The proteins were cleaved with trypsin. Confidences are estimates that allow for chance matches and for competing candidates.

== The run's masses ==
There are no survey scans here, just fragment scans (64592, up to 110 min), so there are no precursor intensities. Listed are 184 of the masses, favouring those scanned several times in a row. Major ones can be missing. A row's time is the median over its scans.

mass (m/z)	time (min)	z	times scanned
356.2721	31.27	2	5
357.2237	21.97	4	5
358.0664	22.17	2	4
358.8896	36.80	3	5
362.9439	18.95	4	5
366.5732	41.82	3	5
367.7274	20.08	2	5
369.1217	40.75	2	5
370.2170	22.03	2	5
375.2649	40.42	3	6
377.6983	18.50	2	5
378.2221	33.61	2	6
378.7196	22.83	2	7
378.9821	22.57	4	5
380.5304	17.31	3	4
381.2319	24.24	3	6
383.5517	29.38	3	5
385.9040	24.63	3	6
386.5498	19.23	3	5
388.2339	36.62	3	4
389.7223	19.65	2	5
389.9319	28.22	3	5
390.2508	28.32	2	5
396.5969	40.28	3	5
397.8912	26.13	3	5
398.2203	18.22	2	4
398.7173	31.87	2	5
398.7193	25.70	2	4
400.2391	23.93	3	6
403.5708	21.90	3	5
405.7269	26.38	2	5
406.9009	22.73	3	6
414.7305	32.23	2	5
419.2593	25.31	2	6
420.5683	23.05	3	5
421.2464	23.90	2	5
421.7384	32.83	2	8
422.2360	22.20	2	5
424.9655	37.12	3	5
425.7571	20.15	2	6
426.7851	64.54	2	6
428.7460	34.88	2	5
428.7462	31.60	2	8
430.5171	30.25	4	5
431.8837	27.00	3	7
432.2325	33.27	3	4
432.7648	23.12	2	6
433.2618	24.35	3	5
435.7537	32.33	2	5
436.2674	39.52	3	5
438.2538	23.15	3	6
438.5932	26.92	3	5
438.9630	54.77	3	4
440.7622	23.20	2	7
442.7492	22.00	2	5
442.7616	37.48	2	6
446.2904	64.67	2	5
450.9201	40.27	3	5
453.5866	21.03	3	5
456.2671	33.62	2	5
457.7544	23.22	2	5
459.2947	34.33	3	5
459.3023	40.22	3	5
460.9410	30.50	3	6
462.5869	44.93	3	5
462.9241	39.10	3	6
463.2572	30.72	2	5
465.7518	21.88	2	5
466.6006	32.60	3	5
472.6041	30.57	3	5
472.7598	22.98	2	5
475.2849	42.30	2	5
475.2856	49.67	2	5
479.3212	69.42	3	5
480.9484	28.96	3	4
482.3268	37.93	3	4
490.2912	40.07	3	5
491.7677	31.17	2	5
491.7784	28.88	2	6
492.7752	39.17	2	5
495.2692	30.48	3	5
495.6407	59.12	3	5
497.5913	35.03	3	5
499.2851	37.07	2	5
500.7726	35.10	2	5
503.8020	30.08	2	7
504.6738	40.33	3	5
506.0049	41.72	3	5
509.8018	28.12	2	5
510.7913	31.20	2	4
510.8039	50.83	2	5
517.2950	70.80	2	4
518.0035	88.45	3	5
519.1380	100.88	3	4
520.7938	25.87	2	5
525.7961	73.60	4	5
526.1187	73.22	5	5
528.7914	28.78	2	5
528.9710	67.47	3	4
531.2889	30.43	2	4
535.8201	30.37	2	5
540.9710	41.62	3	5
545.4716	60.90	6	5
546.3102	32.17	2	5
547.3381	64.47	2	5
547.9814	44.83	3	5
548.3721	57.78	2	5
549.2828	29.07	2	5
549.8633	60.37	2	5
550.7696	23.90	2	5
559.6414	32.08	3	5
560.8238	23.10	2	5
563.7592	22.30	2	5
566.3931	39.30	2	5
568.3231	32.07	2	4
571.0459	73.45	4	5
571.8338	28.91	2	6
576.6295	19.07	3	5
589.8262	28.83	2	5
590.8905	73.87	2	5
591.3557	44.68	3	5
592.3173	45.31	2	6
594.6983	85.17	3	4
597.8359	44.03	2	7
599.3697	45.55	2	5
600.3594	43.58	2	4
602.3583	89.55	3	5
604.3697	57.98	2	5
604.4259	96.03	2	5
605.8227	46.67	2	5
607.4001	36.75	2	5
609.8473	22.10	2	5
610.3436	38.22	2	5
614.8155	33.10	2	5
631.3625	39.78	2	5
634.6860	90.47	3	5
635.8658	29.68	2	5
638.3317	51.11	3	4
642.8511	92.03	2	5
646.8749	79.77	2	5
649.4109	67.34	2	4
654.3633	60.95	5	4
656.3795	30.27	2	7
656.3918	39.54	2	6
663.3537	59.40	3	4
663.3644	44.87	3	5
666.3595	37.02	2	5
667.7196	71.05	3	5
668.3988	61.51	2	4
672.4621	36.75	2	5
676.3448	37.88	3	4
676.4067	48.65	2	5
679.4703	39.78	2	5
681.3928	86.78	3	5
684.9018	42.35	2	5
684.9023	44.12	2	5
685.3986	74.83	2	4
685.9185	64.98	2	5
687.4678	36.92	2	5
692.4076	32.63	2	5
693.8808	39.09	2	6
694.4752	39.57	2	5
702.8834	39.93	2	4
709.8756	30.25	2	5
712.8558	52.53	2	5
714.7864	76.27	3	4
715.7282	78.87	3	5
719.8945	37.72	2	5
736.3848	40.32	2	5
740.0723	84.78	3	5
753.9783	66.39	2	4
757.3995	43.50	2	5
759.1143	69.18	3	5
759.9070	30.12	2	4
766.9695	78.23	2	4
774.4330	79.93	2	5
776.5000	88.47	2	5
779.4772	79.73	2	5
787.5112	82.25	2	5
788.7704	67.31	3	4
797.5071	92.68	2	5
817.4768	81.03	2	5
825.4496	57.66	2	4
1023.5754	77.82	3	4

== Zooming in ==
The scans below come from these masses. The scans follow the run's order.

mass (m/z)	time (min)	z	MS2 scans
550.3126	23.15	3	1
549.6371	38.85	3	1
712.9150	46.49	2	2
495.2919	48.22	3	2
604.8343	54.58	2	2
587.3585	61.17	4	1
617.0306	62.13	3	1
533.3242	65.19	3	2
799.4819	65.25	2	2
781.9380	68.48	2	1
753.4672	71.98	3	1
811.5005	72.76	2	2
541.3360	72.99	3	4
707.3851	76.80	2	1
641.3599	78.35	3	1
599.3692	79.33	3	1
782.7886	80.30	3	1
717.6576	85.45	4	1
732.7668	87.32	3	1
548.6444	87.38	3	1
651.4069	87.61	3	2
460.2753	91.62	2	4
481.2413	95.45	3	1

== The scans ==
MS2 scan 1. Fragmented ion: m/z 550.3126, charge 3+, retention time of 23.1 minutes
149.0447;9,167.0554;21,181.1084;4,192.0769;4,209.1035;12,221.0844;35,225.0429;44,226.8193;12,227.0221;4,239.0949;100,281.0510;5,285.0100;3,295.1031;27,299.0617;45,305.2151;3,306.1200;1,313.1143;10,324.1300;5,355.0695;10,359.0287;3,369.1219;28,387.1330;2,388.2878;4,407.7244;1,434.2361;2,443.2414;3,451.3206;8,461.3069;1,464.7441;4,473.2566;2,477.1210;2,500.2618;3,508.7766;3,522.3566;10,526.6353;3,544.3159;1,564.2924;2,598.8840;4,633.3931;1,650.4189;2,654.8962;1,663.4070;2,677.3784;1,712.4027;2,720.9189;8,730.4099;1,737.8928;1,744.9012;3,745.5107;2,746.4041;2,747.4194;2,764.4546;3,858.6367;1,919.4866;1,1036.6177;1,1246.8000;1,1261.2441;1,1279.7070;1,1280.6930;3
Labelled peaks: 451.3206 y1, 522.3566 y2, 650.4189 y3, 764.4546 y4, 598.8840 y5(2+), 663.4070 y6(2+), 720.9189 y7(2+), 526.6353 y8(3+), 209.1035 b2, 324.1300 b3, 443.2414 b5(2+), 500.2618 b6(2+), 564.2924 b7(2+), 633.3931 y3-NH3, 654.8962 y6-NH3(2+), 712.4027 y7-NH3(2+), 306.1200 b3-H2O, 434.2361 b5-H2O(2+), 181.1084 a2, 544.3159 precursor-H2O(3+), 305.2151 whole tag
Match: AHDEK(+304.21)NQAK(+304.21) 0.99

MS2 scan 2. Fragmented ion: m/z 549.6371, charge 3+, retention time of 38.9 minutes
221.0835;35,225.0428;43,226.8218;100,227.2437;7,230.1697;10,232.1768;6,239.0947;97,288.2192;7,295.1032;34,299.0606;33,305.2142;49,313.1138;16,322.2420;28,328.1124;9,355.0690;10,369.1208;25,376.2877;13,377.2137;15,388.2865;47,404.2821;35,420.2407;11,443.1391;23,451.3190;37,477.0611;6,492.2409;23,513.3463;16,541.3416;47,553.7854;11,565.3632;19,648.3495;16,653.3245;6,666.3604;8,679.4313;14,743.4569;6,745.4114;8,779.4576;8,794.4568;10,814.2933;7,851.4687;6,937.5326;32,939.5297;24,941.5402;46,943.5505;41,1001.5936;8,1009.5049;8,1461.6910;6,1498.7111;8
Labelled peaks: 451.3190 y1, 565.3632 y2, 779.4576 y4, 1009.5049 y6, 553.7854 y7(2+), 404.2821 b1, 541.3416 b2, 377.2137 b4(2+), 492.2409 b6(2+), 376.2877 a1, 513.3463 a2, 328.1124 internal PN(+0.98)D, 443.1391 internal PN(+0.98)DD, 305.2142 whole tag
Match: (+304.21)-VHPN(+0.98)DDVNK(+304.21) 0.98

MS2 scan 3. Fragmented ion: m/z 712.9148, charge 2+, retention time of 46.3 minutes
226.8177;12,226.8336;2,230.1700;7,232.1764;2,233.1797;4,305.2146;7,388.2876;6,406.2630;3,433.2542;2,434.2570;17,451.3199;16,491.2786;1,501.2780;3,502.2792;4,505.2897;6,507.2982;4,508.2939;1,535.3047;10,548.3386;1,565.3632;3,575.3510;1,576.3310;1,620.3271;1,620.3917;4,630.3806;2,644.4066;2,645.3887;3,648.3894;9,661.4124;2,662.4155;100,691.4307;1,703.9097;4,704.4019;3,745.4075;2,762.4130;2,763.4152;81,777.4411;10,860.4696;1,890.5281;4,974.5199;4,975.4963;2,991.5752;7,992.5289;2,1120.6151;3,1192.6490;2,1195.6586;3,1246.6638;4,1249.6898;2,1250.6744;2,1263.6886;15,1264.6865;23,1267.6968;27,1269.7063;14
Labelled peaks: 451.3199 y1, 565.3632 y2, 662.4155 y3, 777.4411 y4, 890.5281 y5, 991.5752 y6, 434.2570 b1, 535.3047 b2, 648.3894 b3, 763.4152 b4, 860.4696 b5, 974.5199 b6, 548.3386 y2-NH3, 644.4066 y3-H2O, 645.3887 y3-NH3, 630.3806 b3-H2O, 745.4075 b4-H2O, 406.2630 a1, 620.3917 a3, 703.9097 precursor-H2O(2+), 704.4019 precursor-NH3(2+), 305.2146 whole tag
Match: (+304.21)-ETLDPNK(+304.21) 0.99

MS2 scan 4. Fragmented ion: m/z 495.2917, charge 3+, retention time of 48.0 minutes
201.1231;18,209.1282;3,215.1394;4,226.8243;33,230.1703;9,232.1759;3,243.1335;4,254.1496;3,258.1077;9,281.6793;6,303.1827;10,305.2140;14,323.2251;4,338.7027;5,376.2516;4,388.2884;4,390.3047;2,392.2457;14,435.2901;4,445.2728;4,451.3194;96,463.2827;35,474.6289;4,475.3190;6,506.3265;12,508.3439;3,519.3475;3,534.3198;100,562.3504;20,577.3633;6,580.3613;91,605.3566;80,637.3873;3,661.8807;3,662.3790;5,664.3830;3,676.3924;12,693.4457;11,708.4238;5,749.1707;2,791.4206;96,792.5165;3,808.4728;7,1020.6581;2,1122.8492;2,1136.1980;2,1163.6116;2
Labelled peaks: 451.3194 y1, 580.3613 y2, 693.4457 y3, 808.4728 y4, 392.2457 b1, 463.2827 b2, 534.3198 b3, 605.3566 b4, 676.3924 b5, 791.4206 b6, 562.3504 y2-H2O, 281.6793 y2-H2O(2+), 445.2728 b2-H2O, 435.2901 a2, 506.3265 a3, 577.3633 a4, 215.1394 internal IE-CO, 243.1335 internal IE, 258.1077 internal AAD, 305.2140 whole tag
Match: (+304.21)-SAAAADIEK(+304.21) 0.99

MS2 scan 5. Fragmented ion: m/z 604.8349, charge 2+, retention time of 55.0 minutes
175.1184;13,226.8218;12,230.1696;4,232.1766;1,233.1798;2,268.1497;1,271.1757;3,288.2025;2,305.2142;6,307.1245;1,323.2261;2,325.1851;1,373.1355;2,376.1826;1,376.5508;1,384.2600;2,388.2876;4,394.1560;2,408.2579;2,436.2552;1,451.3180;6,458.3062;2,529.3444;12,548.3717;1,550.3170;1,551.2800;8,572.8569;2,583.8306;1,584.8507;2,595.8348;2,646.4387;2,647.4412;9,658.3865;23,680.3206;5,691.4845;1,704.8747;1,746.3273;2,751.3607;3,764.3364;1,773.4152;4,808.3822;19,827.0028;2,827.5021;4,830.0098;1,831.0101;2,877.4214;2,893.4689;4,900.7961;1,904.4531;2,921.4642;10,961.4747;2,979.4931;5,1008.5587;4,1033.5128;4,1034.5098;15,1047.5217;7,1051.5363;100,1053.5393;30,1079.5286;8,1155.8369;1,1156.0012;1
Labelled peaks: 175.1184 y1, 288.2025 y2, 458.3062 y4, 529.3444 y5, 658.3865 y6, 773.4152 y7, 436.2552 b1, 551.2800 b2, 680.3206 b3, 751.3607 b4, 808.3822 b5, 921.4642 b6, 271.1757 y2-NH3, 384.2600 y3-NH3, 408.2579 a1, 893.4689 a6, 373.1355 internal DQ(+0.98)AG, 305.2142 whole tag
Match: (+304.21)-MDQ(+0.98)AGIIR 0.99

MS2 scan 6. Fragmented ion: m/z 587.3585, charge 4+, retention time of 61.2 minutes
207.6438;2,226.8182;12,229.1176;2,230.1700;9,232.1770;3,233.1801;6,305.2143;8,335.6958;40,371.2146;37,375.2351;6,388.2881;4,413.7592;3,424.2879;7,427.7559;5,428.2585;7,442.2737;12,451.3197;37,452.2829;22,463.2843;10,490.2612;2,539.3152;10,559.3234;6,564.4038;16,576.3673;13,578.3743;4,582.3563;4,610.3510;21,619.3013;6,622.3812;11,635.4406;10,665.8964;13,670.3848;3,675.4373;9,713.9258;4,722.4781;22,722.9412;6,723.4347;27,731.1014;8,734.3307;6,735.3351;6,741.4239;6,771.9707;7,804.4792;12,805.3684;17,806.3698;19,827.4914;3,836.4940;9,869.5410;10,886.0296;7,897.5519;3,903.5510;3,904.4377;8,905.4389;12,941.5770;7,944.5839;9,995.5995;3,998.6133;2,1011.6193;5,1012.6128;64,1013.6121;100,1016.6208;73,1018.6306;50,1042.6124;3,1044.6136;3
Labelled peaks: 622.3812 y8(2+), 665.8964 y9(2+), 771.9707 y11(2+), 836.4940 y12(2+), 886.0296 y13(2+), 463.2843 b2, 576.3673 b3, 675.4373 b4, 804.4792 b5, 903.5510 b6, 713.9258 y10-NH3(2+), 827.4914 y12-H2O(2+), 998.6133 b7-H2O, 305.2143 whole tag
Match: (+304.21)-SAIVEVLSPGQRPTK(+304.21)R 0.90
Probable second peptide in the scan: (+304.21)-HLDALVADEDLSR, charge 3, m/z 586.65; its peaks: 375.2351 y3, 490.2612 y4, 619.3013 y5, 670.3848 b3, 734.3307 y6, 741.4239 b4, 805.3684 y7, 904.4377 y8

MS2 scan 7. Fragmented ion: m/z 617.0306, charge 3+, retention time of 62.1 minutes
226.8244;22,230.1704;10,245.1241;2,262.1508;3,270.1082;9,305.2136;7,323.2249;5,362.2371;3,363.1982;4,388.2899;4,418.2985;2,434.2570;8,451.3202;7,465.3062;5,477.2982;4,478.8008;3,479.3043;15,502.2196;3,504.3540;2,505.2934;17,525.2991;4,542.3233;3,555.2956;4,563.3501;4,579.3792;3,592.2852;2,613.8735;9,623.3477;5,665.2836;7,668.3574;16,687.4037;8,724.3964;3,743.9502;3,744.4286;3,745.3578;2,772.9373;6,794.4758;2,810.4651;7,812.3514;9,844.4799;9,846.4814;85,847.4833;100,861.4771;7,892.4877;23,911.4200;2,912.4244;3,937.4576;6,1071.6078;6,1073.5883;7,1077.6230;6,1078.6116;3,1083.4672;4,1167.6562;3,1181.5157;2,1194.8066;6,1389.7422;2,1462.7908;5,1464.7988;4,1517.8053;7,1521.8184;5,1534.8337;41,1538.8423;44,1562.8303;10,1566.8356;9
Labelled peaks: 262.1508 y2, 363.1982 y3, 623.3477 y5, 724.3964 y6, 892.4877 y8, 744.4286 y10(2+), 362.2371 b1, 525.2991 b2, 479.3043 b3(2+), 563.3501 b5(2+), 613.8735 b6(2+), 687.4037 b7(2+), 743.9502 b8(2+), 794.4758 b9(2+), 245.1241 y2-NH3, 305.2136 whole tag
Match: (+304.21)-GYK(+304.21)PATFLTSR 0.90

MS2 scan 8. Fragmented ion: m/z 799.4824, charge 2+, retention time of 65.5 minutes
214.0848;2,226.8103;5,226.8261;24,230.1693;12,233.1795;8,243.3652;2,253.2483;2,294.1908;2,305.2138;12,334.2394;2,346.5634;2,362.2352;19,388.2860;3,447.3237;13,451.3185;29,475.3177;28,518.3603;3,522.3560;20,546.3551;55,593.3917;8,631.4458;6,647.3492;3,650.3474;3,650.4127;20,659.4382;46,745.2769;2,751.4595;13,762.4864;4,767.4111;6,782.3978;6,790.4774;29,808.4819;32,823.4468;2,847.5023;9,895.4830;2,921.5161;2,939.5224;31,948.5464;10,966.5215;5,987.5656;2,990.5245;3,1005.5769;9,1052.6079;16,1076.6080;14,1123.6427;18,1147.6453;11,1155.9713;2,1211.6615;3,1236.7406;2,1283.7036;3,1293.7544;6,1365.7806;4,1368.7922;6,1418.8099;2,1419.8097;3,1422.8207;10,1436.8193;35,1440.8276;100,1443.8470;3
Labelled peaks: 451.3185 y1, 522.3560 y2, 593.3917 y3, 650.4127 y4, 751.4595 y5, 808.4819 y6, 939.5224 y7, 1052.6079 y8, 1123.6427 y9, 362.2352 b1, 475.3177 b2, 546.3551 b3, 659.4382 b4, 790.4774 b5, 847.5023 b6, 948.5464 b7, 1005.5769 b8, 1076.6080 b9, 1147.6453 b10, 921.5161 y7-H2O, 987.5656 b8-H2O, 334.2394 a1, 447.3237 a2, 518.3603 a3, 631.4458 a4, 762.4864 a5, 305.2138 whole tag
Match: (+304.21)-GIAIMGTGAAK(+304.21) 0.99

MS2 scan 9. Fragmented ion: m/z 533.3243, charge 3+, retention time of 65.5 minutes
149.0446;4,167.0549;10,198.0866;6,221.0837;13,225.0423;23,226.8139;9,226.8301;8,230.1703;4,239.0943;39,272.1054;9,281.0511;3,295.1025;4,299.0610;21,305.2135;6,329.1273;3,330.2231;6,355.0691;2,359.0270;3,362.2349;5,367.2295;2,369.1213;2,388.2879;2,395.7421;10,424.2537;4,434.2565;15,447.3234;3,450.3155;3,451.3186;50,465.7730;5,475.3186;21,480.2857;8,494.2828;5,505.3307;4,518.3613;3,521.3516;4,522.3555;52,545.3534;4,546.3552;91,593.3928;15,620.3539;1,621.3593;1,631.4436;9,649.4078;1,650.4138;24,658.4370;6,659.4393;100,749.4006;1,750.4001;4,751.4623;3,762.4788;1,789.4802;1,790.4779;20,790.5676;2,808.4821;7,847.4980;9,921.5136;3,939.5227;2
Same neutral mass as scan 8, at another charge and at about the same time. Shared peaks include scan 8's b6, y1, y2, y3, y4, y5, y6 and y7.
Labelled peaks: 451.3186 y1, 522.3555 y2, 593.3928 y3, 650.4138 y4, 751.4623 y5, 808.4821 y6, 939.5227 y7, 362.2349 b1, 475.3186 b2, 546.3552 b3, 659.4393 b4, 790.4779 b5, 847.4980 b6, 505.3307 y2-NH3, 367.2295 y5-H2O(2+), 395.7421 y6-H2O(2+), 921.5136 y7-H2O, 447.3234 a2, 518.3613 a3, 631.4436 a4, 305.2135 whole tag
Match: (+304.21)-GIAIMGTGAAK(+304.21) 0.99

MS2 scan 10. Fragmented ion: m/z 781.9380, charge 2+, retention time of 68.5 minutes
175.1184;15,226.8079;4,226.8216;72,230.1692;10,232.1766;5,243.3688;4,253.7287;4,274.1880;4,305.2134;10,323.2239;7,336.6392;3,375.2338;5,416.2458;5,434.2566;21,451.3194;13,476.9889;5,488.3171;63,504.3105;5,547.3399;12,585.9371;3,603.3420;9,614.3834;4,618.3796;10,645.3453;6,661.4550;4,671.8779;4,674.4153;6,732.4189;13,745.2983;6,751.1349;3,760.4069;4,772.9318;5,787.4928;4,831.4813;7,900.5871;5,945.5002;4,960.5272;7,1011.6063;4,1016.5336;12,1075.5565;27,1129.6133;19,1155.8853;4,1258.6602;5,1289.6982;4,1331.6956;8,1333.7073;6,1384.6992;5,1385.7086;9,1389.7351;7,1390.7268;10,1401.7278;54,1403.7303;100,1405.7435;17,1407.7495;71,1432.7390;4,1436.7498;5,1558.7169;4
Labelled peaks: 175.1184 y1, 274.1880 y2, 375.2338 y3, 488.3171 y4, 603.3420 y5, 945.5002 y8, 1016.5336 y9, 1129.6133 y10, 434.2566 b1, 547.3399 b2, 618.3796 b3, 732.4189 b4, 831.4813 b5, 960.5272 b6, 1075.5565 b7, 1289.6982 b9, 772.9318 precursor-H2O(2+), 305.2134 whole tag
Match: (+304.21)-ELANVQ(+0.98)DLTVR 0.99

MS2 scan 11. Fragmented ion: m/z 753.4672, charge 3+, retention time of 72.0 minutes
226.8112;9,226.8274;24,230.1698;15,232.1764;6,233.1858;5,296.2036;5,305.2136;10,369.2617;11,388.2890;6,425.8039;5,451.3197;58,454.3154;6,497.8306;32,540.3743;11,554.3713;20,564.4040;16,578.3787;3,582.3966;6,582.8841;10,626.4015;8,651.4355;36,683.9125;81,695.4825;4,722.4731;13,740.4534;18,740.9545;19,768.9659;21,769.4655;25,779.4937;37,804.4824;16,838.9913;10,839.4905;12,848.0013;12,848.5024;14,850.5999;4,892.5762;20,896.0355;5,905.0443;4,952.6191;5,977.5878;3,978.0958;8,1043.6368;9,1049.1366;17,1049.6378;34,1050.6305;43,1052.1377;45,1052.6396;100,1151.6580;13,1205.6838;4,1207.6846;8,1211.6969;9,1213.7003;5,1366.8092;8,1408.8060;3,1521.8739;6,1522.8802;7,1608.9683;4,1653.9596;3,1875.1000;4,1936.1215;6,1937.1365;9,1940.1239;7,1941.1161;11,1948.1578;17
Labelled peaks: 451.3197 y1, 564.4040 y2, 651.4355 y3, 722.4731 y4, 779.4937 y5, 892.5762 y6, 1151.6580 y9, 1408.8060 y12, 1521.8739 y13, 369.2617 b1(2+), 850.5999 b2, 425.8039 b2(2+), 454.3154 b3(2+), 497.8306 b4(2+), 554.3713 b5(2+), 582.8841 b6(2+), 626.4015 b7(2+), 1366.8092 b8, 683.9125 b8(2+), 740.4534 b9(2+), 768.9659 b10(2+), 804.4824 b11(2+), 848.0013 b12(2+), 838.9913 b12-H2O(2+), 839.4905 b12-NH3(2+), 896.0355 b13-NH3(2+), 305.2136 whole tag, 740.9545 b9(2+) 13C, 769.4655 b10(2+) 13C, 848.5024 b12(2+) 13C, 1522.8802 y13 13C
Match: (+304.21)-K(+304.21)LGSIGSDLGASIK(+304.21) 0.99

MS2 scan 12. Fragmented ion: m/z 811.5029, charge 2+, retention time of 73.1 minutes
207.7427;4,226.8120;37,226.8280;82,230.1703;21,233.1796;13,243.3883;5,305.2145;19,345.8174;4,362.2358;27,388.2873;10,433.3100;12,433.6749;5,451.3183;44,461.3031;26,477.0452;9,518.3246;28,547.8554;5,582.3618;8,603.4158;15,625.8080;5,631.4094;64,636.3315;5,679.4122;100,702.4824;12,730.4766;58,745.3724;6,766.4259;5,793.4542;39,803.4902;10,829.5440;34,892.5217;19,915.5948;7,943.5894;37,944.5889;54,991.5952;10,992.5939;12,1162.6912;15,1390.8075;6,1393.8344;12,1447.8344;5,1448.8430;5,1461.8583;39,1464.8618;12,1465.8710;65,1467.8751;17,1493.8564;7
Labelled peaks: 451.3183 y1, 582.3618 y2, 679.4122 y3, 793.4542 y4, 892.5217 y5, 991.5952 y6, 362.2358 b1, 461.3031 b2, 518.3246 b3, 631.4094 b4, 730.4766 b5, 829.5440 b6, 943.5894 b7, 433.3100 a2, 603.4158 a4, 702.4824 a5, 915.5948 a7, 305.2145 whole tag, 992.5939 y6 13C
Match: (+304.21)-GVGLVVNPMK(+304.21) 0.99

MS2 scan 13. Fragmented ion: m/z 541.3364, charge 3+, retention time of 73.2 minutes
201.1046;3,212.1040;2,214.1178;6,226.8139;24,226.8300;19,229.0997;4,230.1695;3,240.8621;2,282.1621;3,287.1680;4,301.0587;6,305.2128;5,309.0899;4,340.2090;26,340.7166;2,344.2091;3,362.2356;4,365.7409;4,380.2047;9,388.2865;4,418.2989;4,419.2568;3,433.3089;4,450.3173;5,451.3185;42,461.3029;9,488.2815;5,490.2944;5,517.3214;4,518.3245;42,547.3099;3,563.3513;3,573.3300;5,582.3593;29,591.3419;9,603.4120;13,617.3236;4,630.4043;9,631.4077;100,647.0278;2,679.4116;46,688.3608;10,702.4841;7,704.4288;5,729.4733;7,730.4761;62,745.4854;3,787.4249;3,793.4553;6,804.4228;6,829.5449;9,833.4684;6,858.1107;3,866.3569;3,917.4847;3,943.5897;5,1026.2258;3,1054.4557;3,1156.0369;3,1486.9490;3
The same neutral mass as scan 12, at another charge and at about the same time. The peaks in common include that scan's b4, b5, b6, b7, y1, y2, y3 and y4.
Labelled peaks: 451.3185 y1, 582.3593 y2, 679.4116 y3, 340.2090 y3(2+), 793.4553 y4, 362.2356 b1, 461.3029 b2, 518.3245 b3, 631.4077 b4, 730.4761 b5, 829.5449 b6, 943.5897 b7, 433.3089 a2, 603.4120 a4, 702.4841 a5, 201.1046 internal PM-CO, 212.1040 internal NP, 214.1178 internal VN, 229.0997 internal PM, 305.2128 whole tag
Match: (+304.21)-GVGLVVNPMK(+304.21) 0.99
Probable second peptide in the scan: (+304.21)-NATLEVAEALER, charge 3, m/z 540.64; its peaks: 488.2815 y4, 490.2944 b2, 591.3419 b3, 617.3236 y5, 688.3608 y6, 704.4288 b4, 787.4249 y7, 833.4684 b5

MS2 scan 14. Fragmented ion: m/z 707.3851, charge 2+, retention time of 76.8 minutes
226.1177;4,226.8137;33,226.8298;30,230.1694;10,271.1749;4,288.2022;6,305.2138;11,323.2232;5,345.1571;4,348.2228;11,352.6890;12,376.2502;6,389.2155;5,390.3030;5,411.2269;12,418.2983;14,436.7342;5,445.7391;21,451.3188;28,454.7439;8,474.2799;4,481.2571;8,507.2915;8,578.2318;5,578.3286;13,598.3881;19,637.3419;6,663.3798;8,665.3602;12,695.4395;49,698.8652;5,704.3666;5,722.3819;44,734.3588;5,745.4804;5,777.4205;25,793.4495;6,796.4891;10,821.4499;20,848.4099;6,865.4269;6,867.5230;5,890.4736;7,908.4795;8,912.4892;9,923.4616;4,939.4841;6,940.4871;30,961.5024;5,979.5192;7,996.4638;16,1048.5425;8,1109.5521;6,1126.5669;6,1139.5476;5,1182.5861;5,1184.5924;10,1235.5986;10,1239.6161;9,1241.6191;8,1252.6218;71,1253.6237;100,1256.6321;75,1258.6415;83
Labelled peaks: 288.2022 y2, 474.2799 y3, 637.3419 y4, 865.4269 y6, 996.4638 y7, 418.2983 b1, 663.3798 b3, 777.4205 b4, 940.4871 b5, 1126.5669 b6, 271.1749 y2-NH3, 734.3588 y5-NH3, 848.4099 y6-NH3, 923.4616 b5-NH3, 390.3030 a1, 912.4892 a5, 698.8652 precursor-NH3(2+), 305.2138 whole tag
Match: (+304.21)-LMNNYWIR 0.99

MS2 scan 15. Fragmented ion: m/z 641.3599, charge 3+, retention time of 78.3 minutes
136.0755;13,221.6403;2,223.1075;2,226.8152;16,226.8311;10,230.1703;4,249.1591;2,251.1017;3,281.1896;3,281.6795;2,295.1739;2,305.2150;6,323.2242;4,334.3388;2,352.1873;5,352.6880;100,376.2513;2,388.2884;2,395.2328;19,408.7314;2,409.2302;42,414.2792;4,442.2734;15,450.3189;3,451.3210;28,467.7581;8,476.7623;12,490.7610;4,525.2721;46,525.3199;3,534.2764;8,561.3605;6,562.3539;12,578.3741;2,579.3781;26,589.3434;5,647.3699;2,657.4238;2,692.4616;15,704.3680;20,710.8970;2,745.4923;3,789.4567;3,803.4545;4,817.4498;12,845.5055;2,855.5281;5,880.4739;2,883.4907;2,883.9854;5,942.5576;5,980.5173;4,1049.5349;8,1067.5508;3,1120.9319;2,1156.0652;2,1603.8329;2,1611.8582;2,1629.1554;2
Labelled peaks: 451.3210 y1, 579.3781 y2, 692.4616 y3, 855.5281 y4, 942.5576 y5, 442.2734 b1, 221.6403 b1(2+), 589.3434 b2, 295.1739 b2(2+), 704.3680 b3, 352.6880 b3(2+), 817.4498 b4, 409.2302 b4(2+), 980.5173 b5, 490.7610 b5(2+), 1067.5508 b6, 534.2764 b6(2+), 562.3539 y2-NH3, 281.6795 y2-NH3(2+), 1049.5349 b6-H2O, 525.2721 b6-H2O(2+), 414.2792 a1, 789.4567 a4, 223.1075 internal YS-CO, 251.1017 internal YS, 136.0755 immonium Y, 305.2150 whole tag
Match: (+304.21)-HFDLYSYLQK(+304.21) 0.99

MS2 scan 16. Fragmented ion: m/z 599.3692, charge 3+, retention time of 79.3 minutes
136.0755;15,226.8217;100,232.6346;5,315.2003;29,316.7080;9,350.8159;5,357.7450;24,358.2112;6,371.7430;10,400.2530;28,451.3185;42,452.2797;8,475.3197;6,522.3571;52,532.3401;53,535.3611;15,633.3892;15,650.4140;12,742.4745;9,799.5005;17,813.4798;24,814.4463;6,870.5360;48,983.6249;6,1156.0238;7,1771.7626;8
Labelled peaks: 451.3185 y1, 522.3571 y2, 650.4140 y3, 813.4798 y4, 475.3197 b2, 532.3401 b3, 742.4745 b5, 799.5005 b6, 870.5360 b7, 983.6249 b8, 633.3892 y3-NH3, 136.0755 immonium Y
Match: (+304.21)-GLGPIGAIYQAK(+304.21) 0.99

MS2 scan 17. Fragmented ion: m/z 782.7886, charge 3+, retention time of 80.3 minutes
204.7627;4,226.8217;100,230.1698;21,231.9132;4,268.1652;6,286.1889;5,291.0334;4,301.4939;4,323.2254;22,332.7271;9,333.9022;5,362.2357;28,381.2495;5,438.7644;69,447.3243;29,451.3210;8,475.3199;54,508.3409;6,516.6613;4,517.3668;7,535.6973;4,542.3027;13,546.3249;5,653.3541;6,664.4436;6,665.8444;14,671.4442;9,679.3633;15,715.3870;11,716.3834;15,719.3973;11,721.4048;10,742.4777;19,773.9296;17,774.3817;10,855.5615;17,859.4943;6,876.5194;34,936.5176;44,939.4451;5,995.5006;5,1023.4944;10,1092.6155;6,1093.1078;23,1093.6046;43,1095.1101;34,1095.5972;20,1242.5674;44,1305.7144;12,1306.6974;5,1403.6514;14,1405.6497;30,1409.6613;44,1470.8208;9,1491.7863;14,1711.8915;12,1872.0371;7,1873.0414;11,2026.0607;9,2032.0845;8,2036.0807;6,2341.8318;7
Labelled peaks: 451.3210 y1, 508.3409 y2, 664.4436 y3, 332.7271 y3(2+), 876.5194 y5, 438.7644 y5(2+), 1305.7144 y9, 653.3541 y9(2+), 1491.7863 y10, 1872.0371 y14, 936.5176 y14(2+), 362.2357 b1, 475.3199 b2, 671.4442 b4, 742.4777 b5, 855.5615 b6, 1470.8208 b11, 859.4943 y5-NH3, 447.3243 a2, 268.1652 internal PVA, 381.2495 internal IPVA, 1873.0414 y14 13C
Match: (+304.21)-GIPVALWTVNDPDRGK(+304.21) 0.99

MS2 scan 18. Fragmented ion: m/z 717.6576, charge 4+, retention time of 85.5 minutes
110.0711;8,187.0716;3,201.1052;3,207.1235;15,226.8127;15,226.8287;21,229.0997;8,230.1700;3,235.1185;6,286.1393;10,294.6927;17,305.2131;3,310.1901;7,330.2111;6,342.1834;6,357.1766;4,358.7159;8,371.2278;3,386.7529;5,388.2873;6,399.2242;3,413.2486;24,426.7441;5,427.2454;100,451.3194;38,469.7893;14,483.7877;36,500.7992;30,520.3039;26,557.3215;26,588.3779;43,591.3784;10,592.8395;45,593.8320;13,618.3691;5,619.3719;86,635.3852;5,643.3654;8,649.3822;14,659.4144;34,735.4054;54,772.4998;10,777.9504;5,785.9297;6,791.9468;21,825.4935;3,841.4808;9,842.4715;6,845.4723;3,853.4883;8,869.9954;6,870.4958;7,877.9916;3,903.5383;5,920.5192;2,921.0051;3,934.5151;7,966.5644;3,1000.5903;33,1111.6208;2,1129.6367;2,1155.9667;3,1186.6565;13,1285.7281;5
Labelled peaks: 451.3194 y1, 588.3779 y2, 294.6927 y2(2+), 659.4144 y3, 330.2111 y3(2+), 772.4998 y4, 386.7529 y4(2+), 903.5383 y5, 1000.5903 y6, 500.7992 y6(2+), 1129.6367 y7, 1186.6565 y8, 593.8320 y8(2+), 1285.7281 y9, 643.3654 y9(2+), 785.9297 y12(2+), 842.4715 y13(2+), 877.9916 y14(2+), 520.3039 b2, 619.3719 b3, 853.4883 b5, 427.2454 b5(2+), 966.5644 b6, 483.7877 b6(2+), 557.3215 b7(2+), 592.8395 b8(2+), 649.3822 b9(2+), 735.4054 b11(2+), 791.9468 b12(2+), 841.4808 b13(2+), 869.9954 b14(2+), 934.5151 b15(2+), 591.3784 a3, 825.4935 a5, 187.0716 internal GQ(+0.98), 201.1052 internal PM-CO, 207.1235 internal PH-CO, 229.0997 internal PM, 235.1185 internal PH, 286.1393 internal IGD, 342.1834 internal PML, 357.1766 internal AIGD, 399.2242 internal IGDI, 110.0711 immonium H, 305.2131 whole tag, 870.4958 b14(2+) 13C
Match: (+304.21)-TNVPHIFAIGDIVGQ(+0.98)PMLAHK(+304.21) 0.99

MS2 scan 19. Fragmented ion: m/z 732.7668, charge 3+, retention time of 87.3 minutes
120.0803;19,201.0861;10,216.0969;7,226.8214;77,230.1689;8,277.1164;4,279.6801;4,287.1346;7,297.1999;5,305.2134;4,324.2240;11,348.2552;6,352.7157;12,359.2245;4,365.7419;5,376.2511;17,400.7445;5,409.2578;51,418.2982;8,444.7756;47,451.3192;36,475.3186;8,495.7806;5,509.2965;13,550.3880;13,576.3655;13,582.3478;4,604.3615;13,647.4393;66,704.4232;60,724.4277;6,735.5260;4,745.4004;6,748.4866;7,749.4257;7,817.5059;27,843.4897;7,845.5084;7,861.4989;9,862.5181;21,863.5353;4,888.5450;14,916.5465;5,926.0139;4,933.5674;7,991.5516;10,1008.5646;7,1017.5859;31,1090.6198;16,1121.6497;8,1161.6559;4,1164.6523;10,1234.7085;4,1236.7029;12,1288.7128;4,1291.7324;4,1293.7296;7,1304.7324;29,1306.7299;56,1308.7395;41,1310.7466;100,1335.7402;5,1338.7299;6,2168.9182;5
Labelled peaks: 451.3192 y1, 550.3880 y2, 647.4393 y3, 324.2240 y3(2+), 748.4866 y4, 933.5674 y6, 1308.7395 y9, 418.2982 b1, 576.3655 b3, 704.4232 b4, 817.5059 b5, 888.5450 b6, 1017.5859 b7, 1164.6523 b8, 365.7419 y4-H2O(2+), 845.5084 y5-NH3, 916.5465 y6-NH3, 287.1346 internal SAQ, 120.0803 immonium F, 305.2134 whole tag
Match: (+304.21)-ISAQLAEFVANTPVK(+304.21) 0.99
Probable second peptide in the scan: (+304.21)-AVEIGSFLLGR, charge 2, m/z 733.44; its peaks: 475.3186 b2, 604.3615 b3, 749.4257 y7, 861.4989 b6, 862.5181 y8, 991.5516 y9, 1008.5646 b7, 1090.6198 y10, 1121.6497 b8

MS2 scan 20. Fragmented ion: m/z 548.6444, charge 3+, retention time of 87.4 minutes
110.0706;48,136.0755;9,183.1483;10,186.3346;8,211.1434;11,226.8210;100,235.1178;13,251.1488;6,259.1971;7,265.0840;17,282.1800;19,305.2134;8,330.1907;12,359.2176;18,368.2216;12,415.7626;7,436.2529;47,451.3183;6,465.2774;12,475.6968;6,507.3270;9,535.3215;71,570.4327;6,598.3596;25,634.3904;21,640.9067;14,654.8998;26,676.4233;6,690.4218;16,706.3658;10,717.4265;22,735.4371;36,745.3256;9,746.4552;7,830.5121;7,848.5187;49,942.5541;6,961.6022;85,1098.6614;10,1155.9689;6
Labelled peaks: 265.0840 y2, 436.2529 b1, 535.3215 b2, 634.3904 b3, 735.4371 b4, 848.5187 b5, 961.6022 b6, 1098.6614 b7, 598.3596 b8(2+), 654.8998 b9(2+), 690.4218 b10(2+), 717.4265 b4-H2O, 830.5121 b5-H2O, 507.3270 a2, 183.1483 internal PI-CO, 211.1434 internal PI, 235.1178 internal HP, 251.1488 internal IH, 282.1800 internal PIA, 465.2774 internal TLIH, 110.0706 immonium H, 305.2134 whole tag
Match: (+304.21)-MVVTLIHPIAMD 0.99

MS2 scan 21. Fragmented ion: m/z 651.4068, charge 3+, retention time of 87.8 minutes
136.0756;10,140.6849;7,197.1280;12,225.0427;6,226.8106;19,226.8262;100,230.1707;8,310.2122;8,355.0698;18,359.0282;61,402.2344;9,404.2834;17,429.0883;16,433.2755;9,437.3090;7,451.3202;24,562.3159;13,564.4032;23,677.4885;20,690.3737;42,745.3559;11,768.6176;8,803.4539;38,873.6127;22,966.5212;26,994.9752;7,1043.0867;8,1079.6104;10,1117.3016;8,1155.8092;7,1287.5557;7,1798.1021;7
Labelled peaks: 451.3202 y1, 564.4032 y2, 677.4885 y3, 873.6127 y5, 437.3090 y5(2+), 433.2755 b2, 562.3159 b3, 690.3737 b4, 803.4539 b5, 966.5212 b6, 1079.6104 b7, 197.1280 internal PV, 310.2122 internal IPV, 136.0756 immonium Y
Match: (+304.21)-GAEQIYIPVLIK(+304.21) 0.99

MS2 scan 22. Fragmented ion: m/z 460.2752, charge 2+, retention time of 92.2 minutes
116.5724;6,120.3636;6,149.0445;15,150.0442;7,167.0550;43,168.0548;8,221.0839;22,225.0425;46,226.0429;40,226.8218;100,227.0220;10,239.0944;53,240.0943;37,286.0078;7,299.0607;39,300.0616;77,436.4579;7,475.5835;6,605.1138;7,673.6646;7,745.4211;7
Labelled peaks: no assignments
Match: unidentified

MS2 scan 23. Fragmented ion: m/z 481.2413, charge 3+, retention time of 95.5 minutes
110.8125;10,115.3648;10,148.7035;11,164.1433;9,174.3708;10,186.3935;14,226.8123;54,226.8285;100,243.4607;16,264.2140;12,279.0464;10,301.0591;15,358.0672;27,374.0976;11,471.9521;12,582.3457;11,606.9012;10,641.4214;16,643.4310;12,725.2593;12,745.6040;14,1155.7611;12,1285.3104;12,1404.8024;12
Labelled peaks: no assignments
Match: not identified

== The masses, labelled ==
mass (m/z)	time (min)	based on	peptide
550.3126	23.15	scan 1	AHDEK(+304.21)NQAK(+304.21)
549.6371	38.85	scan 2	(+304.21)-VHPN(+0.98)DDVNK(+304.21)
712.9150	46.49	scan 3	(+304.21)-ETLDPNK(+304.21)
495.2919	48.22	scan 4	(+304.21)-SAAAADIEK(+304.21)
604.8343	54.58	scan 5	(+304.21)-MDQ(+0.98)AGIIR
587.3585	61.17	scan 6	(+304.21)-SAIVEVLSPGQRPTK(+304.21)R
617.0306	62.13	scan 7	(+304.21)-GYK(+304.21)PATFLTSR
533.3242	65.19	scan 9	(+304.21)-GIAIMGTGAAK(+304.21)
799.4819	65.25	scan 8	(+304.21)-GIAIMGTGAAK(+304.21)
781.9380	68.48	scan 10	(+304.21)-ELANVQ(+0.98)DLTVR
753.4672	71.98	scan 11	(+304.21)-K(+304.21)LGSIGSDLGASIK(+304.21)
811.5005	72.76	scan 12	(+304.21)-GVGLVVNPMK(+304.21)
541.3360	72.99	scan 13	(+304.21)-GVGLVVNPMK(+304.21)
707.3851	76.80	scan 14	(+304.21)-LMNNYWIR
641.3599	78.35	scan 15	(+304.21)-HFDLYSYLQK(+304.21)
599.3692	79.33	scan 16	(+304.21)-GLGPIGAIYQAK(+304.21)
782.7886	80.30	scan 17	(+304.21)-GIPVALWTVNDPDRGK(+304.21)
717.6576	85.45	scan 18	(+304.21)-TNVPHIFAIGDIVGQ(+0.98)PMLAHK(+304.21)
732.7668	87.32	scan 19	(+304.21)-ISAQLAEFVANTPVK(+304.21)
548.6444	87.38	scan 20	(+304.21)-MVVTLIHPIAMD
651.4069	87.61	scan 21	(+304.21)-GAEQIYIPVLIK(+304.21)
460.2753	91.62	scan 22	unknown
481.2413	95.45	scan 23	unknown